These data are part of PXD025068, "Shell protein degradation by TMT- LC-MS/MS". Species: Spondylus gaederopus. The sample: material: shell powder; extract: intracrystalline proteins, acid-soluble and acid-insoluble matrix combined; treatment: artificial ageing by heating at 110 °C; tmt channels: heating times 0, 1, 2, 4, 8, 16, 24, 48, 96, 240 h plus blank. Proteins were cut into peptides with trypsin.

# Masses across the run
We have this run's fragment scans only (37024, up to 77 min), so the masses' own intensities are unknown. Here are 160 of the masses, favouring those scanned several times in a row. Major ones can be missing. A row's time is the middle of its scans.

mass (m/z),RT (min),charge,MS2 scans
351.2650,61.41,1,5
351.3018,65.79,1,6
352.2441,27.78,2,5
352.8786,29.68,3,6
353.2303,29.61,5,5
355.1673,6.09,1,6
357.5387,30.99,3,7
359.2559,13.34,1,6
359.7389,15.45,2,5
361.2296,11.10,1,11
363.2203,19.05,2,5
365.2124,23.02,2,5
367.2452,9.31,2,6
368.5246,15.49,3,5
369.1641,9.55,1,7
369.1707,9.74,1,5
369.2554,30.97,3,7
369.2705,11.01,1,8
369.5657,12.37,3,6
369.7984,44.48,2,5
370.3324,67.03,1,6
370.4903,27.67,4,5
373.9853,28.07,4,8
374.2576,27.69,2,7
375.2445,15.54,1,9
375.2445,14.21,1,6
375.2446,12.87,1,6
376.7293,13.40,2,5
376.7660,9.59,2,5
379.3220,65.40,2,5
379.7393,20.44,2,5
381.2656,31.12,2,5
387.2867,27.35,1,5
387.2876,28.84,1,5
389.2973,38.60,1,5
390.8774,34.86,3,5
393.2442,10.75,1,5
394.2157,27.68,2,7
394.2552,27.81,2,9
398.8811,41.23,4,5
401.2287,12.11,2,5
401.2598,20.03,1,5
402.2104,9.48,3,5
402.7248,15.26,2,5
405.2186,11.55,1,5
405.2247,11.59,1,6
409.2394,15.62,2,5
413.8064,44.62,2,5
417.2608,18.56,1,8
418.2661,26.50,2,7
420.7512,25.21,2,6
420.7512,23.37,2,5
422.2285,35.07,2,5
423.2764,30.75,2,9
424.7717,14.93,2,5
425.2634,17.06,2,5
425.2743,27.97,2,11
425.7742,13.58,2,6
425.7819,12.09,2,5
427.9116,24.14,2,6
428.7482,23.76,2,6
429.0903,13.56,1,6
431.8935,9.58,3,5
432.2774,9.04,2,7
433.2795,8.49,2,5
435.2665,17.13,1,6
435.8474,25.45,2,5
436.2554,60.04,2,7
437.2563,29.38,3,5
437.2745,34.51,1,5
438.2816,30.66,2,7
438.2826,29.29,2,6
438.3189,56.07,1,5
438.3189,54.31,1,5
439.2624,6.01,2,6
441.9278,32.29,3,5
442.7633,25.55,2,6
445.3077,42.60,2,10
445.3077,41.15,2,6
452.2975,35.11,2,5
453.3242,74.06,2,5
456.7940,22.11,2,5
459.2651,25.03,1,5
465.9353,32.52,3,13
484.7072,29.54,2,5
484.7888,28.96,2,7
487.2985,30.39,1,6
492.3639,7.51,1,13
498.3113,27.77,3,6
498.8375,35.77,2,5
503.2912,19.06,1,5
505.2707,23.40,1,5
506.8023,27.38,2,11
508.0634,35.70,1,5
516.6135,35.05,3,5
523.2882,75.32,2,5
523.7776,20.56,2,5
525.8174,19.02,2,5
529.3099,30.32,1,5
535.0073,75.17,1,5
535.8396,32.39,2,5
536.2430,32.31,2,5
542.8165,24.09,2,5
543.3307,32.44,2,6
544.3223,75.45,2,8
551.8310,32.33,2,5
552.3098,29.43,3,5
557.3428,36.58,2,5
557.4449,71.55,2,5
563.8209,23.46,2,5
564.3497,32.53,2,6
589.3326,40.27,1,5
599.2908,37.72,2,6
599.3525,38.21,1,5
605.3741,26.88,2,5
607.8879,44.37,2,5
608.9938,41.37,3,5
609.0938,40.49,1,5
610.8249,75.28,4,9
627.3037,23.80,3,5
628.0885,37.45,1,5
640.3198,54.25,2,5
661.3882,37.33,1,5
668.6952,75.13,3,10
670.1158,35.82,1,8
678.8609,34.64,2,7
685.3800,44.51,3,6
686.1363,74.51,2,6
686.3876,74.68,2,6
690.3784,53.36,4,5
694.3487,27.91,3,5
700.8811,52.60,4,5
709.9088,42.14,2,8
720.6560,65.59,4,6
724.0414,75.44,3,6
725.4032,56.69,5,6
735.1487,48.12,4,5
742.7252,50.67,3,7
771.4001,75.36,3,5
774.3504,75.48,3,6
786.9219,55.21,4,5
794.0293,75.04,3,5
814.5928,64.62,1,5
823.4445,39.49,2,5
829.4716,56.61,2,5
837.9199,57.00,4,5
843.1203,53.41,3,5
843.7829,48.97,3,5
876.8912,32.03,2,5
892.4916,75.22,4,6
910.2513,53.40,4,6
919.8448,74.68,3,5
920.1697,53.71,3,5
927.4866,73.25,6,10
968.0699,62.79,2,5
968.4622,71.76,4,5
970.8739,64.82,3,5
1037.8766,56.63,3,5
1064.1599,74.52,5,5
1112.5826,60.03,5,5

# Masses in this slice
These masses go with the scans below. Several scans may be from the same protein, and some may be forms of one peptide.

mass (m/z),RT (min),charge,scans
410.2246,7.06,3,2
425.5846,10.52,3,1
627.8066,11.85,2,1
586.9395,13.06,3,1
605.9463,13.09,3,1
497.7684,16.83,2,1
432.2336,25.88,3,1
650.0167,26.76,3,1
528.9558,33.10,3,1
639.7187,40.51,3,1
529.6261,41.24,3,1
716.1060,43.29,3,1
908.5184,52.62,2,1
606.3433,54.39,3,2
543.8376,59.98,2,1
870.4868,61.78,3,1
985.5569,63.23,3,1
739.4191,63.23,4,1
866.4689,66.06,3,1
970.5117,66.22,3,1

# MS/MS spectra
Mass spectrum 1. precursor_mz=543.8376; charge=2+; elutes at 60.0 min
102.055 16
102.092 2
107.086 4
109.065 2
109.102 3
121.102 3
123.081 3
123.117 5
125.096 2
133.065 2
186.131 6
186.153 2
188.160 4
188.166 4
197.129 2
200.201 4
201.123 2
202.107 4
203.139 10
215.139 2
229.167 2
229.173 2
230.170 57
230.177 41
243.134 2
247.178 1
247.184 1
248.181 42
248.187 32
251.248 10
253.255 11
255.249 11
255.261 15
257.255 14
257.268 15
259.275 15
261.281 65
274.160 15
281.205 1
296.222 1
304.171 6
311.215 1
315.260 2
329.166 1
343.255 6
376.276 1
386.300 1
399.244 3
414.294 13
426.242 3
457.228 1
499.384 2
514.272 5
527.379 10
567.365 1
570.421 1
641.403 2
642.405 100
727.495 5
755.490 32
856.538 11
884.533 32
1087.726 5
Sequence: [TMT6plex]-LALDLEIA
Confidence: good
Protein: Keratin, type II cytoskeletal 1 (KRT1, P04264, Homo sapiens) (or a close relative), a common contaminant
Assignments:
102.055 → immonium E
203.139 → y2
230.170 → whole tag
315.260 → a1
343.255 → b1
386.300 → a2
414.294 → b2
499.384 → a3
527.379 → b3
642.405 → b4
727.495 → a5
755.490 → b5
856.538 → a6
884.533 → b6

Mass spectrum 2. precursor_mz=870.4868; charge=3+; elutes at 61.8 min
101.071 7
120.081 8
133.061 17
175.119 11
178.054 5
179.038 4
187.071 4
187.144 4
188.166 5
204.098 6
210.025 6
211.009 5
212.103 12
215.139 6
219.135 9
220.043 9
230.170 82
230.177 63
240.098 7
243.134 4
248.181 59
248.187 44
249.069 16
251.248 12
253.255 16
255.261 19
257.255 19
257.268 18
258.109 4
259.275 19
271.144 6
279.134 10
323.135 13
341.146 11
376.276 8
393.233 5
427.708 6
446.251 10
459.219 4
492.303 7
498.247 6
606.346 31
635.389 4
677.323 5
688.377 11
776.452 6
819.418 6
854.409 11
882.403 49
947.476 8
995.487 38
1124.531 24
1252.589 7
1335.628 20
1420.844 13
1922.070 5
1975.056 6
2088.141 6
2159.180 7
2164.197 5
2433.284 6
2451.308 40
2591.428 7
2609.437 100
Sequence: [TMT6plex]-TDLEMQIEGLK[TMT6plex]EELAYLR
Confidence: good
Protein: Keratin, type I cytoskeletal 16 (KRT16, P08779, Homo sapiens) (or a close relative), a common contaminant
Assignments:
101.071 → immonium Q
175.119 → y1
230.170 → whole tag
446.251 → b2
635.389 → y5
688.377 → b4
819.418 → b5
947.476 → b6
1420.844 → y10
1922.070 → y14
1975.056 → b13
2088.141 → b14
2159.180 → b15
2164.197 → y16
2609.437 → precursor

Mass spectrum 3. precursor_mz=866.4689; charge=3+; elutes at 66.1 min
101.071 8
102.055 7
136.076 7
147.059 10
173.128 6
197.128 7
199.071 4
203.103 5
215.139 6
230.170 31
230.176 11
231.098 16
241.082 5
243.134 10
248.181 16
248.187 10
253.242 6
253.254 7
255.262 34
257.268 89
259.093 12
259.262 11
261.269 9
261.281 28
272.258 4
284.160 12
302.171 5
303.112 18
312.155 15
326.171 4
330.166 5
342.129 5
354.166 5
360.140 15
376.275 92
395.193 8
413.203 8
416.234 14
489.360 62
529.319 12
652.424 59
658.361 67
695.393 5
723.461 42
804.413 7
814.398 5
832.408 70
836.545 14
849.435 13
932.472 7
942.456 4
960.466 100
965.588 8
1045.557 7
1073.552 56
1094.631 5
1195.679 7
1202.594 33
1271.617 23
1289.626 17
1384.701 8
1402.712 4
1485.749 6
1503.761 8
Sequence: [TMT6plex]-TDLEMQIESLNEELAYLK[TMT6plex]
Confidence: good
Assignments:
101.071 → immonium Q
102.055 → immonium E
136.076 → immonium Y
230.170 → whole tag
312.155 → int IES-H2O
330.166 → int IES
376.275 → y1
489.360 → y2
652.424 → y3
723.461 → y4
836.545 → y5
965.588 → y6
1094.631 → y7
1485.749 → b11-H2O
1503.761 → b11

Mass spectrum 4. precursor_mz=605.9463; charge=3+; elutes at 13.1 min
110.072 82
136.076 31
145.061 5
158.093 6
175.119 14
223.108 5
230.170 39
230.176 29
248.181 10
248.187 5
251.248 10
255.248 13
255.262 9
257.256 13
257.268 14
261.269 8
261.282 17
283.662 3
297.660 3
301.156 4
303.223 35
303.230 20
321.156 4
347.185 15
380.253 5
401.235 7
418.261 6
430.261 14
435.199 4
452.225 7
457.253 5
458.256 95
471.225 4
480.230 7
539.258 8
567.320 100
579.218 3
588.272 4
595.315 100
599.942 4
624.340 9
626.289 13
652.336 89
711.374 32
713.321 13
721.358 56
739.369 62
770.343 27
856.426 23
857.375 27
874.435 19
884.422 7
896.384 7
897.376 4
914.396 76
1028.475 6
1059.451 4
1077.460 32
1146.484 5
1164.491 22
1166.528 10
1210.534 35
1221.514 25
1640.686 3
Sequence: [TMT6plex]-GGGGHGSYGSGSSSGGYR
Confidence: firm
Protein: Keratin, type II cytoskeletal 1 (KRT1, P04264, Homo sapiens) (or a close relative), a common contaminant
Assignments:
110.072 → immonium H
136.076 → immonium Y
145.061 → int GS
158.093 → y1-NH3
175.119 → y1
230.170 → whole tag
321.156 → y2-NH3
401.235 → b3
430.261 → a4
435.199 → y4-NH3
452.225 → y4
458.256 → b4
471.225 → b9-H2O^2
480.230 → b9^2
539.258 → y5
567.320 → a5
595.315 → b5
599.942 → precursor-H2O^3
624.340 → a6
626.289 → y6
652.336 → b6
711.374 → a7
713.321 → y7
721.358 → b7-H2O
739.369 → b7
770.343 → y8
857.375 → y9
884.422 → b8-H2O
896.384 → y10-H2O
897.376 → y10-NH3
914.396 → y10
1028.475 → b10-H2O
1059.451 → y11-H2O
1077.460 → y11
1146.484 → y12-H2O
1164.491 → y12
1221.514 → y13

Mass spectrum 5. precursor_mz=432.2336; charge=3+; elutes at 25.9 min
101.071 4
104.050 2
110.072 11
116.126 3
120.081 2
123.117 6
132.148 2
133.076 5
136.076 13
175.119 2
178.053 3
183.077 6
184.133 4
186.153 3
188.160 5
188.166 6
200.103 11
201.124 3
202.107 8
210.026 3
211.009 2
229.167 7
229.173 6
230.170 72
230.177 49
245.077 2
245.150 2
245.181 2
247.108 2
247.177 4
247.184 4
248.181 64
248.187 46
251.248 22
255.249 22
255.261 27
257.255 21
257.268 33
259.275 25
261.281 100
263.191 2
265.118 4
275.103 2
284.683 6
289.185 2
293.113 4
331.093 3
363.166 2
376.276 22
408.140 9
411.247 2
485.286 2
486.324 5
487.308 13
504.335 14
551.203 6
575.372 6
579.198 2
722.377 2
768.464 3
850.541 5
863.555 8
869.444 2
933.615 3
Sequence: AQYEDIAQK[TMT6plex]
Confidence: fair
Protein: Keratin, type II cytoskeletal 1 (KRT1, P04264, Homo sapiens) (or a close relative), a common contaminant, if the peptide is right
Assignments:
101.071 → immonium Q
136.076 → immonium Y
183.077 → b2-NH3
200.103 → b2
230.170 → whole tag
363.166 → b3
376.276 → y1
486.324 → y2-H2O
487.308 → y2-NH3
504.335 → y2
575.372 → y3

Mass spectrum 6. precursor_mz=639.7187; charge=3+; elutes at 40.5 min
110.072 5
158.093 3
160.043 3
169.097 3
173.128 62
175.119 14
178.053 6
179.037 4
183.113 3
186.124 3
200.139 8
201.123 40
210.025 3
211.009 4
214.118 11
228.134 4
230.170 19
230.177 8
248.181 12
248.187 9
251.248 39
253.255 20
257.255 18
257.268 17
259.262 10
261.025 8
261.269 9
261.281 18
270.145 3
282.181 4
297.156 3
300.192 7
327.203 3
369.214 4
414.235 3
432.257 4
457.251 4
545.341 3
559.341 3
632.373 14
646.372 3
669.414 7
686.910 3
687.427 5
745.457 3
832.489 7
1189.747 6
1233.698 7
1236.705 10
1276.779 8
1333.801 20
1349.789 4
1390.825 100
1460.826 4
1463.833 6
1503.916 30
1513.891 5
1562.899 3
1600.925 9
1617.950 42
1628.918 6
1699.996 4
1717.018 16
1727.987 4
Sequence: SLVNLGGSK[TMT6plex]SISISVAR
Confidence: firm
Protein: Keratin, type II cytoskeletal 1 (KRT1, P04264, Homo sapiens) (or a close relative), a common contaminant
Assignments:
158.093 → y1-NH3
173.128 → a2
175.119 → y1
183.113 → b2-H2O
186.124 → int VN-CO
200.139 → int NL-CO
201.123 → b2
214.118 → int VN
228.134 → int NL
230.170 → whole tag
282.181 → b3-H2O
300.192 → b3
327.203 → int LVN
414.235 → b4
432.257 → y4
545.341 → y5
559.341 → int GGSK[TMT6plex]
632.373 → y6
686.910 → b12^2
745.457 → y7
832.489 → y8
1189.747 → y9
1276.779 → y10
1333.801 → y11
1390.825 → y12
1503.916 → y13
1600.925 → y14-NH3
1617.950 → y14
1699.996 → y15-NH3
1717.018 → y15

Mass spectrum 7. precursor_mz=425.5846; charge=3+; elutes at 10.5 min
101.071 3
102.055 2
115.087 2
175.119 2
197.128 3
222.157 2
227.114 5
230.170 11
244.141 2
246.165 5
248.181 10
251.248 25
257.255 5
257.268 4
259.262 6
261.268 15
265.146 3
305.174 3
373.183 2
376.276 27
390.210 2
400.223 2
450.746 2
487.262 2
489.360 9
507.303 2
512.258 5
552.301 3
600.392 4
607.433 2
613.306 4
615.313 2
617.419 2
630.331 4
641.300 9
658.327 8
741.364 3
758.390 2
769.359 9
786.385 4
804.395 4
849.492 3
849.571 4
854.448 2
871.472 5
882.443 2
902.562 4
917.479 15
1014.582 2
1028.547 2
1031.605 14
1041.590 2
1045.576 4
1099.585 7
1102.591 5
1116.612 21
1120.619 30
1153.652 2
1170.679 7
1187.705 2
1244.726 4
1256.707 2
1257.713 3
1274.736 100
Sequence: SREREQIK[TMT6plex]
Confidence: firm
Protein: Keratin, type II cytoskeletal 1 (KRT1, P04264, Homo sapiens) (or a close relative), a common contaminant
Assignments:
101.071 → immonium Q
102.055 → immonium E
227.114 → b2-NH3
230.170 → whole tag
244.141 → b2
265.146 → b4^2
373.183 → b3
376.276 → y1
489.360 → y2
507.303 → y6-H2O^2
512.258 → b4-NH3
600.392 → y3-NH3
617.419 → y3
630.331 → a5
641.300 → b5-NH3
658.327 → b5
758.390 → a6
769.359 → b6-NH3
786.385 → b6
882.443 → b7-NH3
902.562 → y5
1014.582 → y6-NH3
1031.605 → y6
1170.679 → y7-NH3
1187.705 → y7
1274.736 → precursor

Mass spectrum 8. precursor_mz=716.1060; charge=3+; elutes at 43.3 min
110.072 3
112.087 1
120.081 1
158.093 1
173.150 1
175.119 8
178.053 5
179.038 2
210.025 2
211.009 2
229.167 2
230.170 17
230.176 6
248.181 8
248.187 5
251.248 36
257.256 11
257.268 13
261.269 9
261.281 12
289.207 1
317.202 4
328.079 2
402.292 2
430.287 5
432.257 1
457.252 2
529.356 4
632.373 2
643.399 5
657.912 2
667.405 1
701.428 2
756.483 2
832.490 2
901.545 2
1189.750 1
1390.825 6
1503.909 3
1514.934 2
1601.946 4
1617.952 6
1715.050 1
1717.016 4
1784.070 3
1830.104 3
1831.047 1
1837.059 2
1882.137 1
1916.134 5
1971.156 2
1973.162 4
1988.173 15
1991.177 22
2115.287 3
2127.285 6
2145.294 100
Against scan 6, this peptide measures about 229.16 Da heavier. Recurring here: scan 6's y4, y6, y8, y9, y12, y13, y14 and y15. Shifted by that mass: scan 6's b2 to 430.287, b3 to 529.356, b4 to 643.399.
Sequence: [TMT6plex]-SLVNLGGSK[TMT6plex]SISISVAR
Confidence: firm
Protein: Keratin, type II cytoskeletal 1 (KRT1, P04264, Homo sapiens) (or a close relative), a common contaminant
Assignments:
112.087 → immonium R-NH3
158.093 → y1-NH3
175.119 → y1
230.170 → whole tag
289.207 → a1
317.202 → b1
402.292 → a2
430.287 → b2
432.257 → y4
529.356 → b3
632.373 → y6
643.399 → b4
657.912 → b9^2
667.405 → y11^2
701.428 → b10^2
756.483 → b5
832.490 → y8
901.545 → b14^2
1189.750 → y9
1390.825 → y12
1503.909 → y13
1514.934 → b11
1617.952 → y14
1715.050 → b13
1717.016 → y15
1784.070 → b14-H2O
1830.104 → y16

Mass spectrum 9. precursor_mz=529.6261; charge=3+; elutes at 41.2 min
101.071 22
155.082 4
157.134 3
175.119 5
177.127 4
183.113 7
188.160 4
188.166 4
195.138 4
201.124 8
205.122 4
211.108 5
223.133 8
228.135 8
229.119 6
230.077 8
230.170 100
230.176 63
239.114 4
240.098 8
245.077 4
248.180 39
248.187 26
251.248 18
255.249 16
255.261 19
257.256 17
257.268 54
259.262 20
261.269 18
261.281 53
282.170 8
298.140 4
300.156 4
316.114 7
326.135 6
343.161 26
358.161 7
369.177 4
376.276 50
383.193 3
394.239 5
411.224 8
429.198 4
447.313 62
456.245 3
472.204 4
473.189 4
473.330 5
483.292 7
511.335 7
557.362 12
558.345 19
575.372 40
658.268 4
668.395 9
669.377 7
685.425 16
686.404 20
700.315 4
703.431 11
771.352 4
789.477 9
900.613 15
Sequence: LNDLEDALQQAK[TMT6plex]
Confidence: firm
Protein: Keratin, type II cytoskeletal 1 (KRT1, P04264, Homo sapiens) (or a close relative), a common contaminant
Assignments:
101.071 → immonium Q
211.108 → b2-NH3
228.135 → b2
230.170 → whole tag
300.156 → int DAL
316.114 → int EDA
326.135 → b3-NH3
343.161 → b3
358.161 → int DLE
376.276 → y1
429.198 → int LEDA
447.313 → y2
456.245 → b4
472.204 → int NDLE
473.189 → int DLED
557.362 → y3-H2O
558.345 → y3-NH3
575.372 → y3
685.425 → y4-H2O
686.404 → y4-NH3
700.315 → b6
703.431 → y4
771.352 → b7

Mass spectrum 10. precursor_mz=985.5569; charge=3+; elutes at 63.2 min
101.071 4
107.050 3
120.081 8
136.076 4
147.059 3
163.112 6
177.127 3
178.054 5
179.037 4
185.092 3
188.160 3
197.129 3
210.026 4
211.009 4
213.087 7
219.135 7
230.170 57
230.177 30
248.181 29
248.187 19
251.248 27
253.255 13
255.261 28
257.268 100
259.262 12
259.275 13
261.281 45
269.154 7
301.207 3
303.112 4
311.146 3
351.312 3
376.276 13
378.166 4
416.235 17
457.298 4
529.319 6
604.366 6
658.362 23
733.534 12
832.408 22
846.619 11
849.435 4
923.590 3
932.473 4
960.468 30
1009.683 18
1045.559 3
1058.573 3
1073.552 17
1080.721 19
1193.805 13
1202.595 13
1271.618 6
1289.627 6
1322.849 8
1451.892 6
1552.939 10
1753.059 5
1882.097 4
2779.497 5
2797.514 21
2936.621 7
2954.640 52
Compared with scan 3, the neutral mass is about 357.26 Da heavier. Recurring here: that scan's y1. Moved by the same mass: scan 3's y2 to 846.619 (y3 here), y3 to 1009.683 (y4 here), y4 to 1080.721 (y5 here), y5 to 1193.805 (y6 here), y6 to 1322.849 (y7 here).
Sequence: [TMT6plex]-TDLEMQIESLNEELAYLK[TMT6plex]K[TMT6plex]
Confidence: good
Assignments:
101.071 → immonium Q
136.076 → immonium Y
230.170 → whole tag
376.276 → y1
733.534 → y2
846.619 → y3
1009.683 → y4
1080.721 → y5
1193.805 → y6
1322.849 → y7
1451.892 → y8
2954.640 → precursor

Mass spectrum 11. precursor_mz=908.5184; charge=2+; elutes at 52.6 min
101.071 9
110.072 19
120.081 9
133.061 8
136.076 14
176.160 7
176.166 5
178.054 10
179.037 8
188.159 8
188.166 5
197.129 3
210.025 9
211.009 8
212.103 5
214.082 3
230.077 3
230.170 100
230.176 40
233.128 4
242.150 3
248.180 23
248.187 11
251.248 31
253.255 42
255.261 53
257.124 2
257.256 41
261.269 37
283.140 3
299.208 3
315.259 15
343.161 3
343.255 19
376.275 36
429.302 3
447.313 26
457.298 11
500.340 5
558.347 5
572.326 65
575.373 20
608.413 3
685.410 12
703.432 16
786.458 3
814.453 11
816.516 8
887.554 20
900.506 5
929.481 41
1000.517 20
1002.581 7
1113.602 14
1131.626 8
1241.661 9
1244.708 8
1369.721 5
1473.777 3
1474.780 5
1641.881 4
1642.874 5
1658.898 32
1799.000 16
Compared with scan 9, the neutral mass is about 229.17 Da heavier. Shared peaks include that scan's y1, y2, y3 and y4. Shifted by that mass: scan 9's b2 to 457.298, b3 to 572.326, b4 to 685.410, b6 to 929.481, b7 to 1000.517.
Sequence: [TMT6plex]-LNDLEDALQQAK[TMT6plex]
Confidence: firm
Protein: Keratin, type II cytoskeletal 1 (KRT1, P04264, Homo sapiens) (or a close relative), a common contaminant
Assignments:
101.071 → immonium Q
230.170 → whole tag
315.259 → a1
343.161 → int NDL
343.255 → b1
376.275 → y1
429.302 → a2
447.313 → y2
457.298 → b2
558.347 → y3-NH3
572.326 → b3
575.373 → y3
685.410 → b4
703.432 → y4
786.458 → a5
814.453 → b5
816.516 → y5
887.554 → y6
929.481 → b6
1000.517 → b7
1002.581 → y7
1113.602 → b8
1131.626 → y8
1241.661 → b9
1244.708 → y9
1369.721 → b10
1473.777 → y11
1474.780 → y11 M+1

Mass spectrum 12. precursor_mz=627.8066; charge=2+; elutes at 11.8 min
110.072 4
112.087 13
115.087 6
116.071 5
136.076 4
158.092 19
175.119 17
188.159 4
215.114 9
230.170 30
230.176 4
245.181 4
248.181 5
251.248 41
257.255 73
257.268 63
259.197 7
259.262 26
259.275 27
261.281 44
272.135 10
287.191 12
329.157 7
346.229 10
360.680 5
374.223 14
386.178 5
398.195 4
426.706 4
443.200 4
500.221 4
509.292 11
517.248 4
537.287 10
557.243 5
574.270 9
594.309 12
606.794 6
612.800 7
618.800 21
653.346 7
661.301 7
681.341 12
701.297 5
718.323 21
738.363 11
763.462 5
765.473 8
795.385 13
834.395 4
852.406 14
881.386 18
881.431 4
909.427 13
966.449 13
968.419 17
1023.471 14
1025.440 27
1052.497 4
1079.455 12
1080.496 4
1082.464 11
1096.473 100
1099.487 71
Sequence: [TMT6plex]-GSYGSGGGGGGGR
Confidence: firm
Protein: Keratin, type II cytoskeletal 1 (KRT1, P04264, Homo sapiens) (or a close relative), a common contaminant
Assignments:
112.087 → immonium R-NH3
136.076 → immonium Y
158.092 → y1-NH3
175.119 → y1
215.114 → y2-NH3
230.170 → whole tag
259.197 → a1
272.135 → y3-NH3
287.191 → b1
329.157 → y4-NH3
346.229 → a2
374.223 → b2
386.178 → y5-NH3
443.200 → y6-NH3
500.221 → y7-NH3
509.292 → a3
517.248 → y7
537.287 → b3
557.243 → y8-NH3
574.270 → y8
594.309 → b4
618.800 → precursor-H2O^2
653.346 → a5
661.301 → y9
681.341 → b5
701.297 → y10-NH3
718.323 → y10
738.363 → b6
795.385 → b7
834.395 → b8-H2O
852.406 → b8
881.386 → y11
881.431 → a9
909.427 → b9
966.449 → b10
968.419 → y12
1023.471 → b11
1052.497 → a12
1080.496 → b12

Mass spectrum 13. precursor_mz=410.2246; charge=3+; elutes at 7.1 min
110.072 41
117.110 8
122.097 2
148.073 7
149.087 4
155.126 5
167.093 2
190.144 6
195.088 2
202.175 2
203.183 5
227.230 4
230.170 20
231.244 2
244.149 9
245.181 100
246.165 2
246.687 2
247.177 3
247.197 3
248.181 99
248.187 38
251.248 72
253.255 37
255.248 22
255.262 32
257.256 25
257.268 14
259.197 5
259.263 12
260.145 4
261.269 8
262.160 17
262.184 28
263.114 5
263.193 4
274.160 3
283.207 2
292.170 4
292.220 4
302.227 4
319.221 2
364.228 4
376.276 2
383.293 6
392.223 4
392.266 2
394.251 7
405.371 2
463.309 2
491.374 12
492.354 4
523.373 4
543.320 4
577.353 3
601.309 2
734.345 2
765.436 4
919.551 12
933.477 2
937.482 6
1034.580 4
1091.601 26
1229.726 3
Sequence: HGDSVRNSK[TMT6plex]
Confidence: fair
Protein: Keratin, type II cytoskeletal 1 (KRT1, P04264, Homo sapiens) (or a close relative), a common contaminant, if the peptide is right
Assignments:
110.072 → immonium H
167.093 → a2
195.088 → b2
230.170 → whole tag
376.276 → y1
463.309 → y2
577.353 → y3
919.551 → y6
1034.580 → y7
1091.601 → y8

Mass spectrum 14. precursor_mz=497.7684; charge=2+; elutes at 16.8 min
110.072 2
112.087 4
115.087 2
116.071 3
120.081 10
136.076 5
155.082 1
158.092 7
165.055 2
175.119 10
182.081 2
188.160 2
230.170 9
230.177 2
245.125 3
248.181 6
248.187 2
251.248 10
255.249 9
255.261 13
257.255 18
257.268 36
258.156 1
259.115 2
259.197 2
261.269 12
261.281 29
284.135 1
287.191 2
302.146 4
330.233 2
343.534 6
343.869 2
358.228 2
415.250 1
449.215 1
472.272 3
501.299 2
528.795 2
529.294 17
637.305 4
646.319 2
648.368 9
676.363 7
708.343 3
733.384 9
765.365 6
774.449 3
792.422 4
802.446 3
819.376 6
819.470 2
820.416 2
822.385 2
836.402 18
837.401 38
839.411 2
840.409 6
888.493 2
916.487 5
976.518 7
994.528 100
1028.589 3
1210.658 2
Sequence: [TMT6plex]-GAGGGFGSR
Confidence: firm
Protein: Keratin, type II cytoskeletal 1 (KRT1, P04264, Homo sapiens) (or a close relative), a common contaminant
Assignments:
112.087 → immonium R-NH3
120.081 → immonium F
158.092 → y1-NH3
175.119 → y1
230.170 → whole tag
245.125 → y2-NH3
259.197 → a1
287.191 → b1
302.146 → y3-NH3
330.233 → a2
358.228 → b2
415.250 → b3
449.215 → y4-NH3
472.272 → b4
501.299 → a5
529.294 → b5
637.305 → y7
648.368 → a6
676.363 → b6
708.343 → y8
733.384 → b7
792.422 → a8
820.416 → b8
994.528 → precursor

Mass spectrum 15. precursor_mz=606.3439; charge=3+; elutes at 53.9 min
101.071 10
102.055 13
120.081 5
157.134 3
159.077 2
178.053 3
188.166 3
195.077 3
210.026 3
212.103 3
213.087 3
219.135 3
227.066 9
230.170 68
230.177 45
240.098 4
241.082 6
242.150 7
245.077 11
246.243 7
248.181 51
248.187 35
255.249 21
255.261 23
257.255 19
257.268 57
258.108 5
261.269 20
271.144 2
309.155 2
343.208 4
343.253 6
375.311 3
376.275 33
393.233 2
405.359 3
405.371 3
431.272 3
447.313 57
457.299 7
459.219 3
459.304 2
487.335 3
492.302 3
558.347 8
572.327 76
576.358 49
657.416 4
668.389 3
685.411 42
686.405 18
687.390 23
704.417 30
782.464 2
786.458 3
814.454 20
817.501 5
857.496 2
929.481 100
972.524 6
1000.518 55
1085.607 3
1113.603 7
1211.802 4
Compared with scan 11, the neutral mass is about 0.99 Da heavier. The peaks in common include that scan's b3, b4, b5, b6, b7, b8, y1 and y2. Moved by the same mass: scan 11's y3 to 576.358, y4 to 704.417, y5 to 817.501.
Sequence: [TMT6plex]-LNDLEDALQQ[Deamidated]AK[TMT6plex]
Confidence: firm
Protein: Keratin, type II cytoskeletal 1 (KRT1, P04264, Homo sapiens) (or a close relative), a common contaminant
Assignments:
101.071 → immonium Q
102.055 → immonium E
227.066 → int ED-H2O
230.170 → whole tag
242.150 → int LQ
245.077 → int ED
258.108 → int QQ[Deamidated]
343.253 → b1
376.275 → y1
447.313 → y2
457.299 → b2
558.347 → y3-H2O
572.327 → b3
576.358 → y3
657.416 → a4
668.389 → b4-NH3
685.411 → b4
686.405 → y4-H2O
687.390 → y4-NH3
704.417 → y4
786.458 → a5
814.454 → b5
817.501 → y5
929.481 → b6
972.524 → a7
1000.518 → b7
1085.607 → a8
1113.603 → b8

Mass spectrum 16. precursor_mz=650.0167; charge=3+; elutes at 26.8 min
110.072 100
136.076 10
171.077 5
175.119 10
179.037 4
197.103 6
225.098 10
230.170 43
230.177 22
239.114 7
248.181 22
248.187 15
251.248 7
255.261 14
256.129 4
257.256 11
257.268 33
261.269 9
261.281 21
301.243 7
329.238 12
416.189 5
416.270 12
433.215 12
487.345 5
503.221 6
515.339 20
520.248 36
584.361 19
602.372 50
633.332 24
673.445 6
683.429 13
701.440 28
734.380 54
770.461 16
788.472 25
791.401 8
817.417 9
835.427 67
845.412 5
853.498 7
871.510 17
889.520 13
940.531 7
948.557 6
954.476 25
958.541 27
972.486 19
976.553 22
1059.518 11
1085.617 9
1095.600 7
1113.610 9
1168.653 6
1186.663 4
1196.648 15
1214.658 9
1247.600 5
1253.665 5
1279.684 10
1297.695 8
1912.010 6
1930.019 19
Sequence: [TMT6plex]-VSVSVSTSHTTISGGGSR
Confidence: firm
Protein: Keratin, type II cytoskeletal 1 (KRT1, P04264, Homo sapiens) (or a close relative), a common contaminant
Assignments:
110.072 → immonium H
175.119 → y1
197.103 → int SH-CO
225.098 → int SH
230.170 → whole tag
239.114 → int HT
301.243 → a1
329.238 → b1
416.189 → y5-NH3
416.270 → b2
433.215 → y5
487.345 → a3
503.221 → y6-NH3
515.339 → b3
520.248 → y6
584.361 → b4-H2O
602.372 → b4
633.332 → y7
673.445 → a5
683.429 → b5-H2O
701.440 → b5
734.380 → y8
770.461 → b6-H2O
788.472 → b6
817.417 → y9-H2O
835.427 → y9
871.510 → b7-H2O
889.520 → b7
948.557 → a8
954.476 → y10-H2O
958.541 → b8-H2O
972.486 → y10
976.553 → b8
1059.518 → y11
1085.617 → a9
1095.600 → b9-H2O
1113.610 → b9
1186.663 → a10
1196.648 → b10-H2O
1214.658 → b10
1247.600 → y13
1297.695 → b11-H2O

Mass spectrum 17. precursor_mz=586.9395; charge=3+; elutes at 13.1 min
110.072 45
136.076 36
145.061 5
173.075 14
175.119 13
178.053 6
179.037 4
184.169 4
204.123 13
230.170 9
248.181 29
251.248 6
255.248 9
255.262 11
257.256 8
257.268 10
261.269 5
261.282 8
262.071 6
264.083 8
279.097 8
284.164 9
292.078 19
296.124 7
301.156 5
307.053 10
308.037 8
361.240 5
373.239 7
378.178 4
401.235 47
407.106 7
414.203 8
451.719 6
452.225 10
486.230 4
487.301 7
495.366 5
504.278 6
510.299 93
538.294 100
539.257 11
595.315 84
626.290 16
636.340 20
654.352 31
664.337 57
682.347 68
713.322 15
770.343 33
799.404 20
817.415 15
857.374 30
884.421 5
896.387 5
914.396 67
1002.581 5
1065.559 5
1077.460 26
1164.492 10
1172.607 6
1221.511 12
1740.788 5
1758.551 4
Compared with scan 4, this peptide measures about 57.02 Da lighter. The peaks in common include scan 4's y6, y7, y8, y9, y10, y11, y12 and y13. Moved by the same mass, divided by the ion's charge: scan 4's b5 to 538.294 (b4 here), b6 to 595.315 (b5 here), b7 to 682.347 (b6 here), b9^2 to 451.719 (b8^2 here).
Sequence: [TMT6plex]-GGGHGSYGSGSSSGGYR
Confidence: firm
Protein: Keratin, type II cytoskeletal 1 (KRT1, P04264, Homo sapiens) (or a close relative), a common contaminant
Assignments:
110.072 → immonium H
136.076 → immonium Y
145.061 → int GS
175.119 → y1
230.170 → whole tag
373.239 → a3
378.178 → y3-NH3
401.235 → b3
414.203 → b7-H2O^2
451.719 → b8^2
452.225 → y4
486.230 → b9-H2O^2
510.299 → a4
538.294 → b4
539.257 → y5
595.315 → b5
626.290 → y6
654.352 → a6
664.337 → b6-H2O
682.347 → b6
713.322 → y7
770.343 → y8
857.374 → y9
884.421 → b8-H2O
896.387 → y10-H2O
914.396 → y10
1077.460 → y11
1164.492 → y12
1221.511 → y13

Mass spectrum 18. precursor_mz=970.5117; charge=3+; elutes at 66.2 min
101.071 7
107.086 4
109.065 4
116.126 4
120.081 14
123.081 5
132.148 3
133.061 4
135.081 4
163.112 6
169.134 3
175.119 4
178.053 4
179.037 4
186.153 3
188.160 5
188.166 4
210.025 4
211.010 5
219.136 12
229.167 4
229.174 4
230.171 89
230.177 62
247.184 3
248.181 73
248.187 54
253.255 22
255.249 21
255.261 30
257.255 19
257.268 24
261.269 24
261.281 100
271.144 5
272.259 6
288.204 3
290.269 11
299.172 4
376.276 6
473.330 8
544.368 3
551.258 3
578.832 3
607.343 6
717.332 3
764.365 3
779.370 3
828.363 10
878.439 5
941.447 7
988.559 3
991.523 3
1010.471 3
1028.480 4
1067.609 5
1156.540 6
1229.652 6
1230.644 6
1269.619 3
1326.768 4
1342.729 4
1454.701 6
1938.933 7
Sequence: [TMT6plex]-YC[Carbamidomethyl]M[Oxidation]QLSQIQGLIGSVEEQLAQLR
Confidence: good
Protein: Keratin, type I cytoskeletal 16 (KRT16, P08779, Homo sapiens) (or a close relative), a common contaminant
Assignments:
101.071 → immonium Q
175.119 → y1
230.171 → whole tag
288.204 → y2
764.365 → b4-CH4SO
828.363 → b4
941.447 → b5
1010.471 → b6-H2O
1028.480 → b6
1156.540 → b7
1229.652 → y11
1269.619 → b8
1342.729 → y12
1454.701 → b10

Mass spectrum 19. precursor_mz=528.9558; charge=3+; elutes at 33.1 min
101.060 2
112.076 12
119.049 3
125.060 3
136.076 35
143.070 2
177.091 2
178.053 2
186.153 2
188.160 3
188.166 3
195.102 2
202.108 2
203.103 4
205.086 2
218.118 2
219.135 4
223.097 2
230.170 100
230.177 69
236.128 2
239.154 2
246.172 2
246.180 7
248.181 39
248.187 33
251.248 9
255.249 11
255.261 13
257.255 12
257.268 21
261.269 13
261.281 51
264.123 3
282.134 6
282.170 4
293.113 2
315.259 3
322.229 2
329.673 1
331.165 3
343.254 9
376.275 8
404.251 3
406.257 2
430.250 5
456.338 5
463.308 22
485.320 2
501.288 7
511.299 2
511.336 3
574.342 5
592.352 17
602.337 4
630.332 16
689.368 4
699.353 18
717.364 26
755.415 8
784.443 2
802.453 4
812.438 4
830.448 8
Sequence: [TMT6plex]-AEAESLYQ[Deamidated]SK[TMT6plex]
Confidence: firm
Protein: Keratin, type II cytoskeletal 1 (KRT1, P04264, Homo sapiens) (or a close relative), a common contaminant
Assignments:
136.076 → immonium Y
230.170 → whole tag
376.275 → y1
430.250 → b2
463.308 → y2
501.288 → b3
574.342 → y3-H2O
592.352 → y3
602.337 → a4
630.332 → b4
689.368 → a5
699.353 → b5-H2O
717.364 → b5
755.415 → y4
802.453 → a6
812.438 → b6-H2O
830.448 → b6

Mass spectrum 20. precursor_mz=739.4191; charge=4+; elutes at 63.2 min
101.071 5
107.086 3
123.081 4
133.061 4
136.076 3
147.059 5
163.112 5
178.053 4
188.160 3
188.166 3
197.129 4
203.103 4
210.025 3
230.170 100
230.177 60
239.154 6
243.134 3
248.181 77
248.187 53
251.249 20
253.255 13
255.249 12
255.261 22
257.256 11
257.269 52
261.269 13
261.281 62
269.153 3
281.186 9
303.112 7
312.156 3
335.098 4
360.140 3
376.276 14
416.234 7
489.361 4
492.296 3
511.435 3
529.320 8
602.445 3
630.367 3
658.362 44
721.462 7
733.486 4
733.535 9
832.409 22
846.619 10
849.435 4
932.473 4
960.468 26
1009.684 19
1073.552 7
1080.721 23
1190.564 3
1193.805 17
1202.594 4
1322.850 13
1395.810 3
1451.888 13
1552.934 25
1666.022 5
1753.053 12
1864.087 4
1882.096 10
The same neutral mass as scan 10, in a different charge state and at about the same time. The peaks in common include scan 10's y1, y2, y3, y4, y5, y6, y7 and y8.
Sequence: [TMT6plex]-TDLEMQIESLNEELAYLK[TMT6plex]K[TMT6plex]
Confidence: good
Assignments:
101.071 → immonium Q
136.076 → immonium Y
230.170 → whole tag
376.276 → y1
733.535 → y2
846.619 → y3
1009.684 → y4
1080.721 → y5
1193.805 → y6
1322.850 → y7
1451.888 → y8

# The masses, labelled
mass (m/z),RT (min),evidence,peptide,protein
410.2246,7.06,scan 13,HGDSVRNSK[TMT6plex] (uncertain),"KRT1 of Homo sapiens (or a close relative), a contaminant, if the peptide is right"
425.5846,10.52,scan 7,SREREQIK[TMT6plex],"KRT1 of Homo sapiens (or a close relative), a contaminant"
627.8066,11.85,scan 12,[TMT6plex]-GSYGSGGGGGGGR,"KRT1 of Homo sapiens (or a close relative), a contaminant"
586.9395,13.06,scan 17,[TMT6plex]-GGGHGSYGSGSSSGGYR,"KRT1 of Homo sapiens (or a close relative), a contaminant"
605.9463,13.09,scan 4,[TMT6plex]-GGGGHGSYGSGSSSGGYR,"KRT1 of Homo sapiens (or a close relative), a contaminant"
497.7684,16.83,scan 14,[TMT6plex]-GAGGGFGSR,"KRT1 of Homo sapiens (or a close relative), a contaminant"
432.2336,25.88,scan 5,AQYEDIAQK[TMT6plex] (uncertain),"KRT1 of Homo sapiens (or a close relative), a contaminant, if the peptide is right"
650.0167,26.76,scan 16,[TMT6plex]-VSVSVSTSHTTISGGGSR,"KRT1 of Homo sapiens (or a close relative), a contaminant"
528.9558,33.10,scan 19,[TMT6plex]-AEAESLYQ[Deamidated]SK[TMT6plex],"KRT1 of Homo sapiens (or a close relative), a contaminant"
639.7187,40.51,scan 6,SLVNLGGSK[TMT6plex]SISISVAR,"KRT1 of Homo sapiens (or a close relative), a contaminant"
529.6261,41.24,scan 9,LNDLEDALQQAK[TMT6plex],"KRT1 of Homo sapiens (or a close relative), a contaminant"
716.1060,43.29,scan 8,[TMT6plex]-SLVNLGGSK[TMT6plex]SISISVAR,"KRT1 of Homo sapiens (or a close relative), a contaminant"
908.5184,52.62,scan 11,[TMT6plex]-LNDLEDALQQAK[TMT6plex],"KRT1 of Homo sapiens (or a close relative), a contaminant"
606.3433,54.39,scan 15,[TMT6plex]-LNDLEDALQQ[Deamidated]AK[TMT6plex],"KRT1 of Homo sapiens (or a close relative), a contaminant"
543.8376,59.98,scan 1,[TMT6plex]-LALDLEIA,"KRT1 of Homo sapiens (or a close relative), a contaminant"
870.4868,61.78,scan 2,[TMT6plex]-TDLEMQIEGLK[TMT6plex]EELAYLR,"KRT16 of Homo sapiens (or a close relative), a contaminant"
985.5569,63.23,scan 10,[TMT6plex]-TDLEMQIESLNEELAYLK[TMT6plex]K[TMT6plex],-
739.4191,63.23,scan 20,[TMT6plex]-TDLEMQIESLNEELAYLK[TMT6plex]K[TMT6plex],-
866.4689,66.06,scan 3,[TMT6plex]-TDLEMQIESLNEELAYLK[TMT6plex],-
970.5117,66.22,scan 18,[TMT6plex]-YC[Carbamidomethyl]M[Oxidation]QLSQIQGLIGSVEEQLAQLR,"KRT16 of Homo sapiens (or a close relative), a contaminant"

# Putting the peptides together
- Scans 1, 4, 6, 7, 8, 9, 11, 12, 14, 15, 16, 17 and 19: 10 peptides of Keratin, type II cytoskeletal 1 (KRT1, P04264, Homo sapiens), a common contaminant. These scans cover residues 57-82, 178-185, 367-376, 444-455, 473-480, 501-518, 537-549 and 571-588 of its 644 residues. Scans 5 and 13 may belong here too.
- Scans 2 and 18: 2 peptides of Keratin, type I cytoskeletal 16 (KRT16, P08779, Homo sapiens), a common contaminant. These scans cover residues 235-252 and 368-390 of its 473 residues.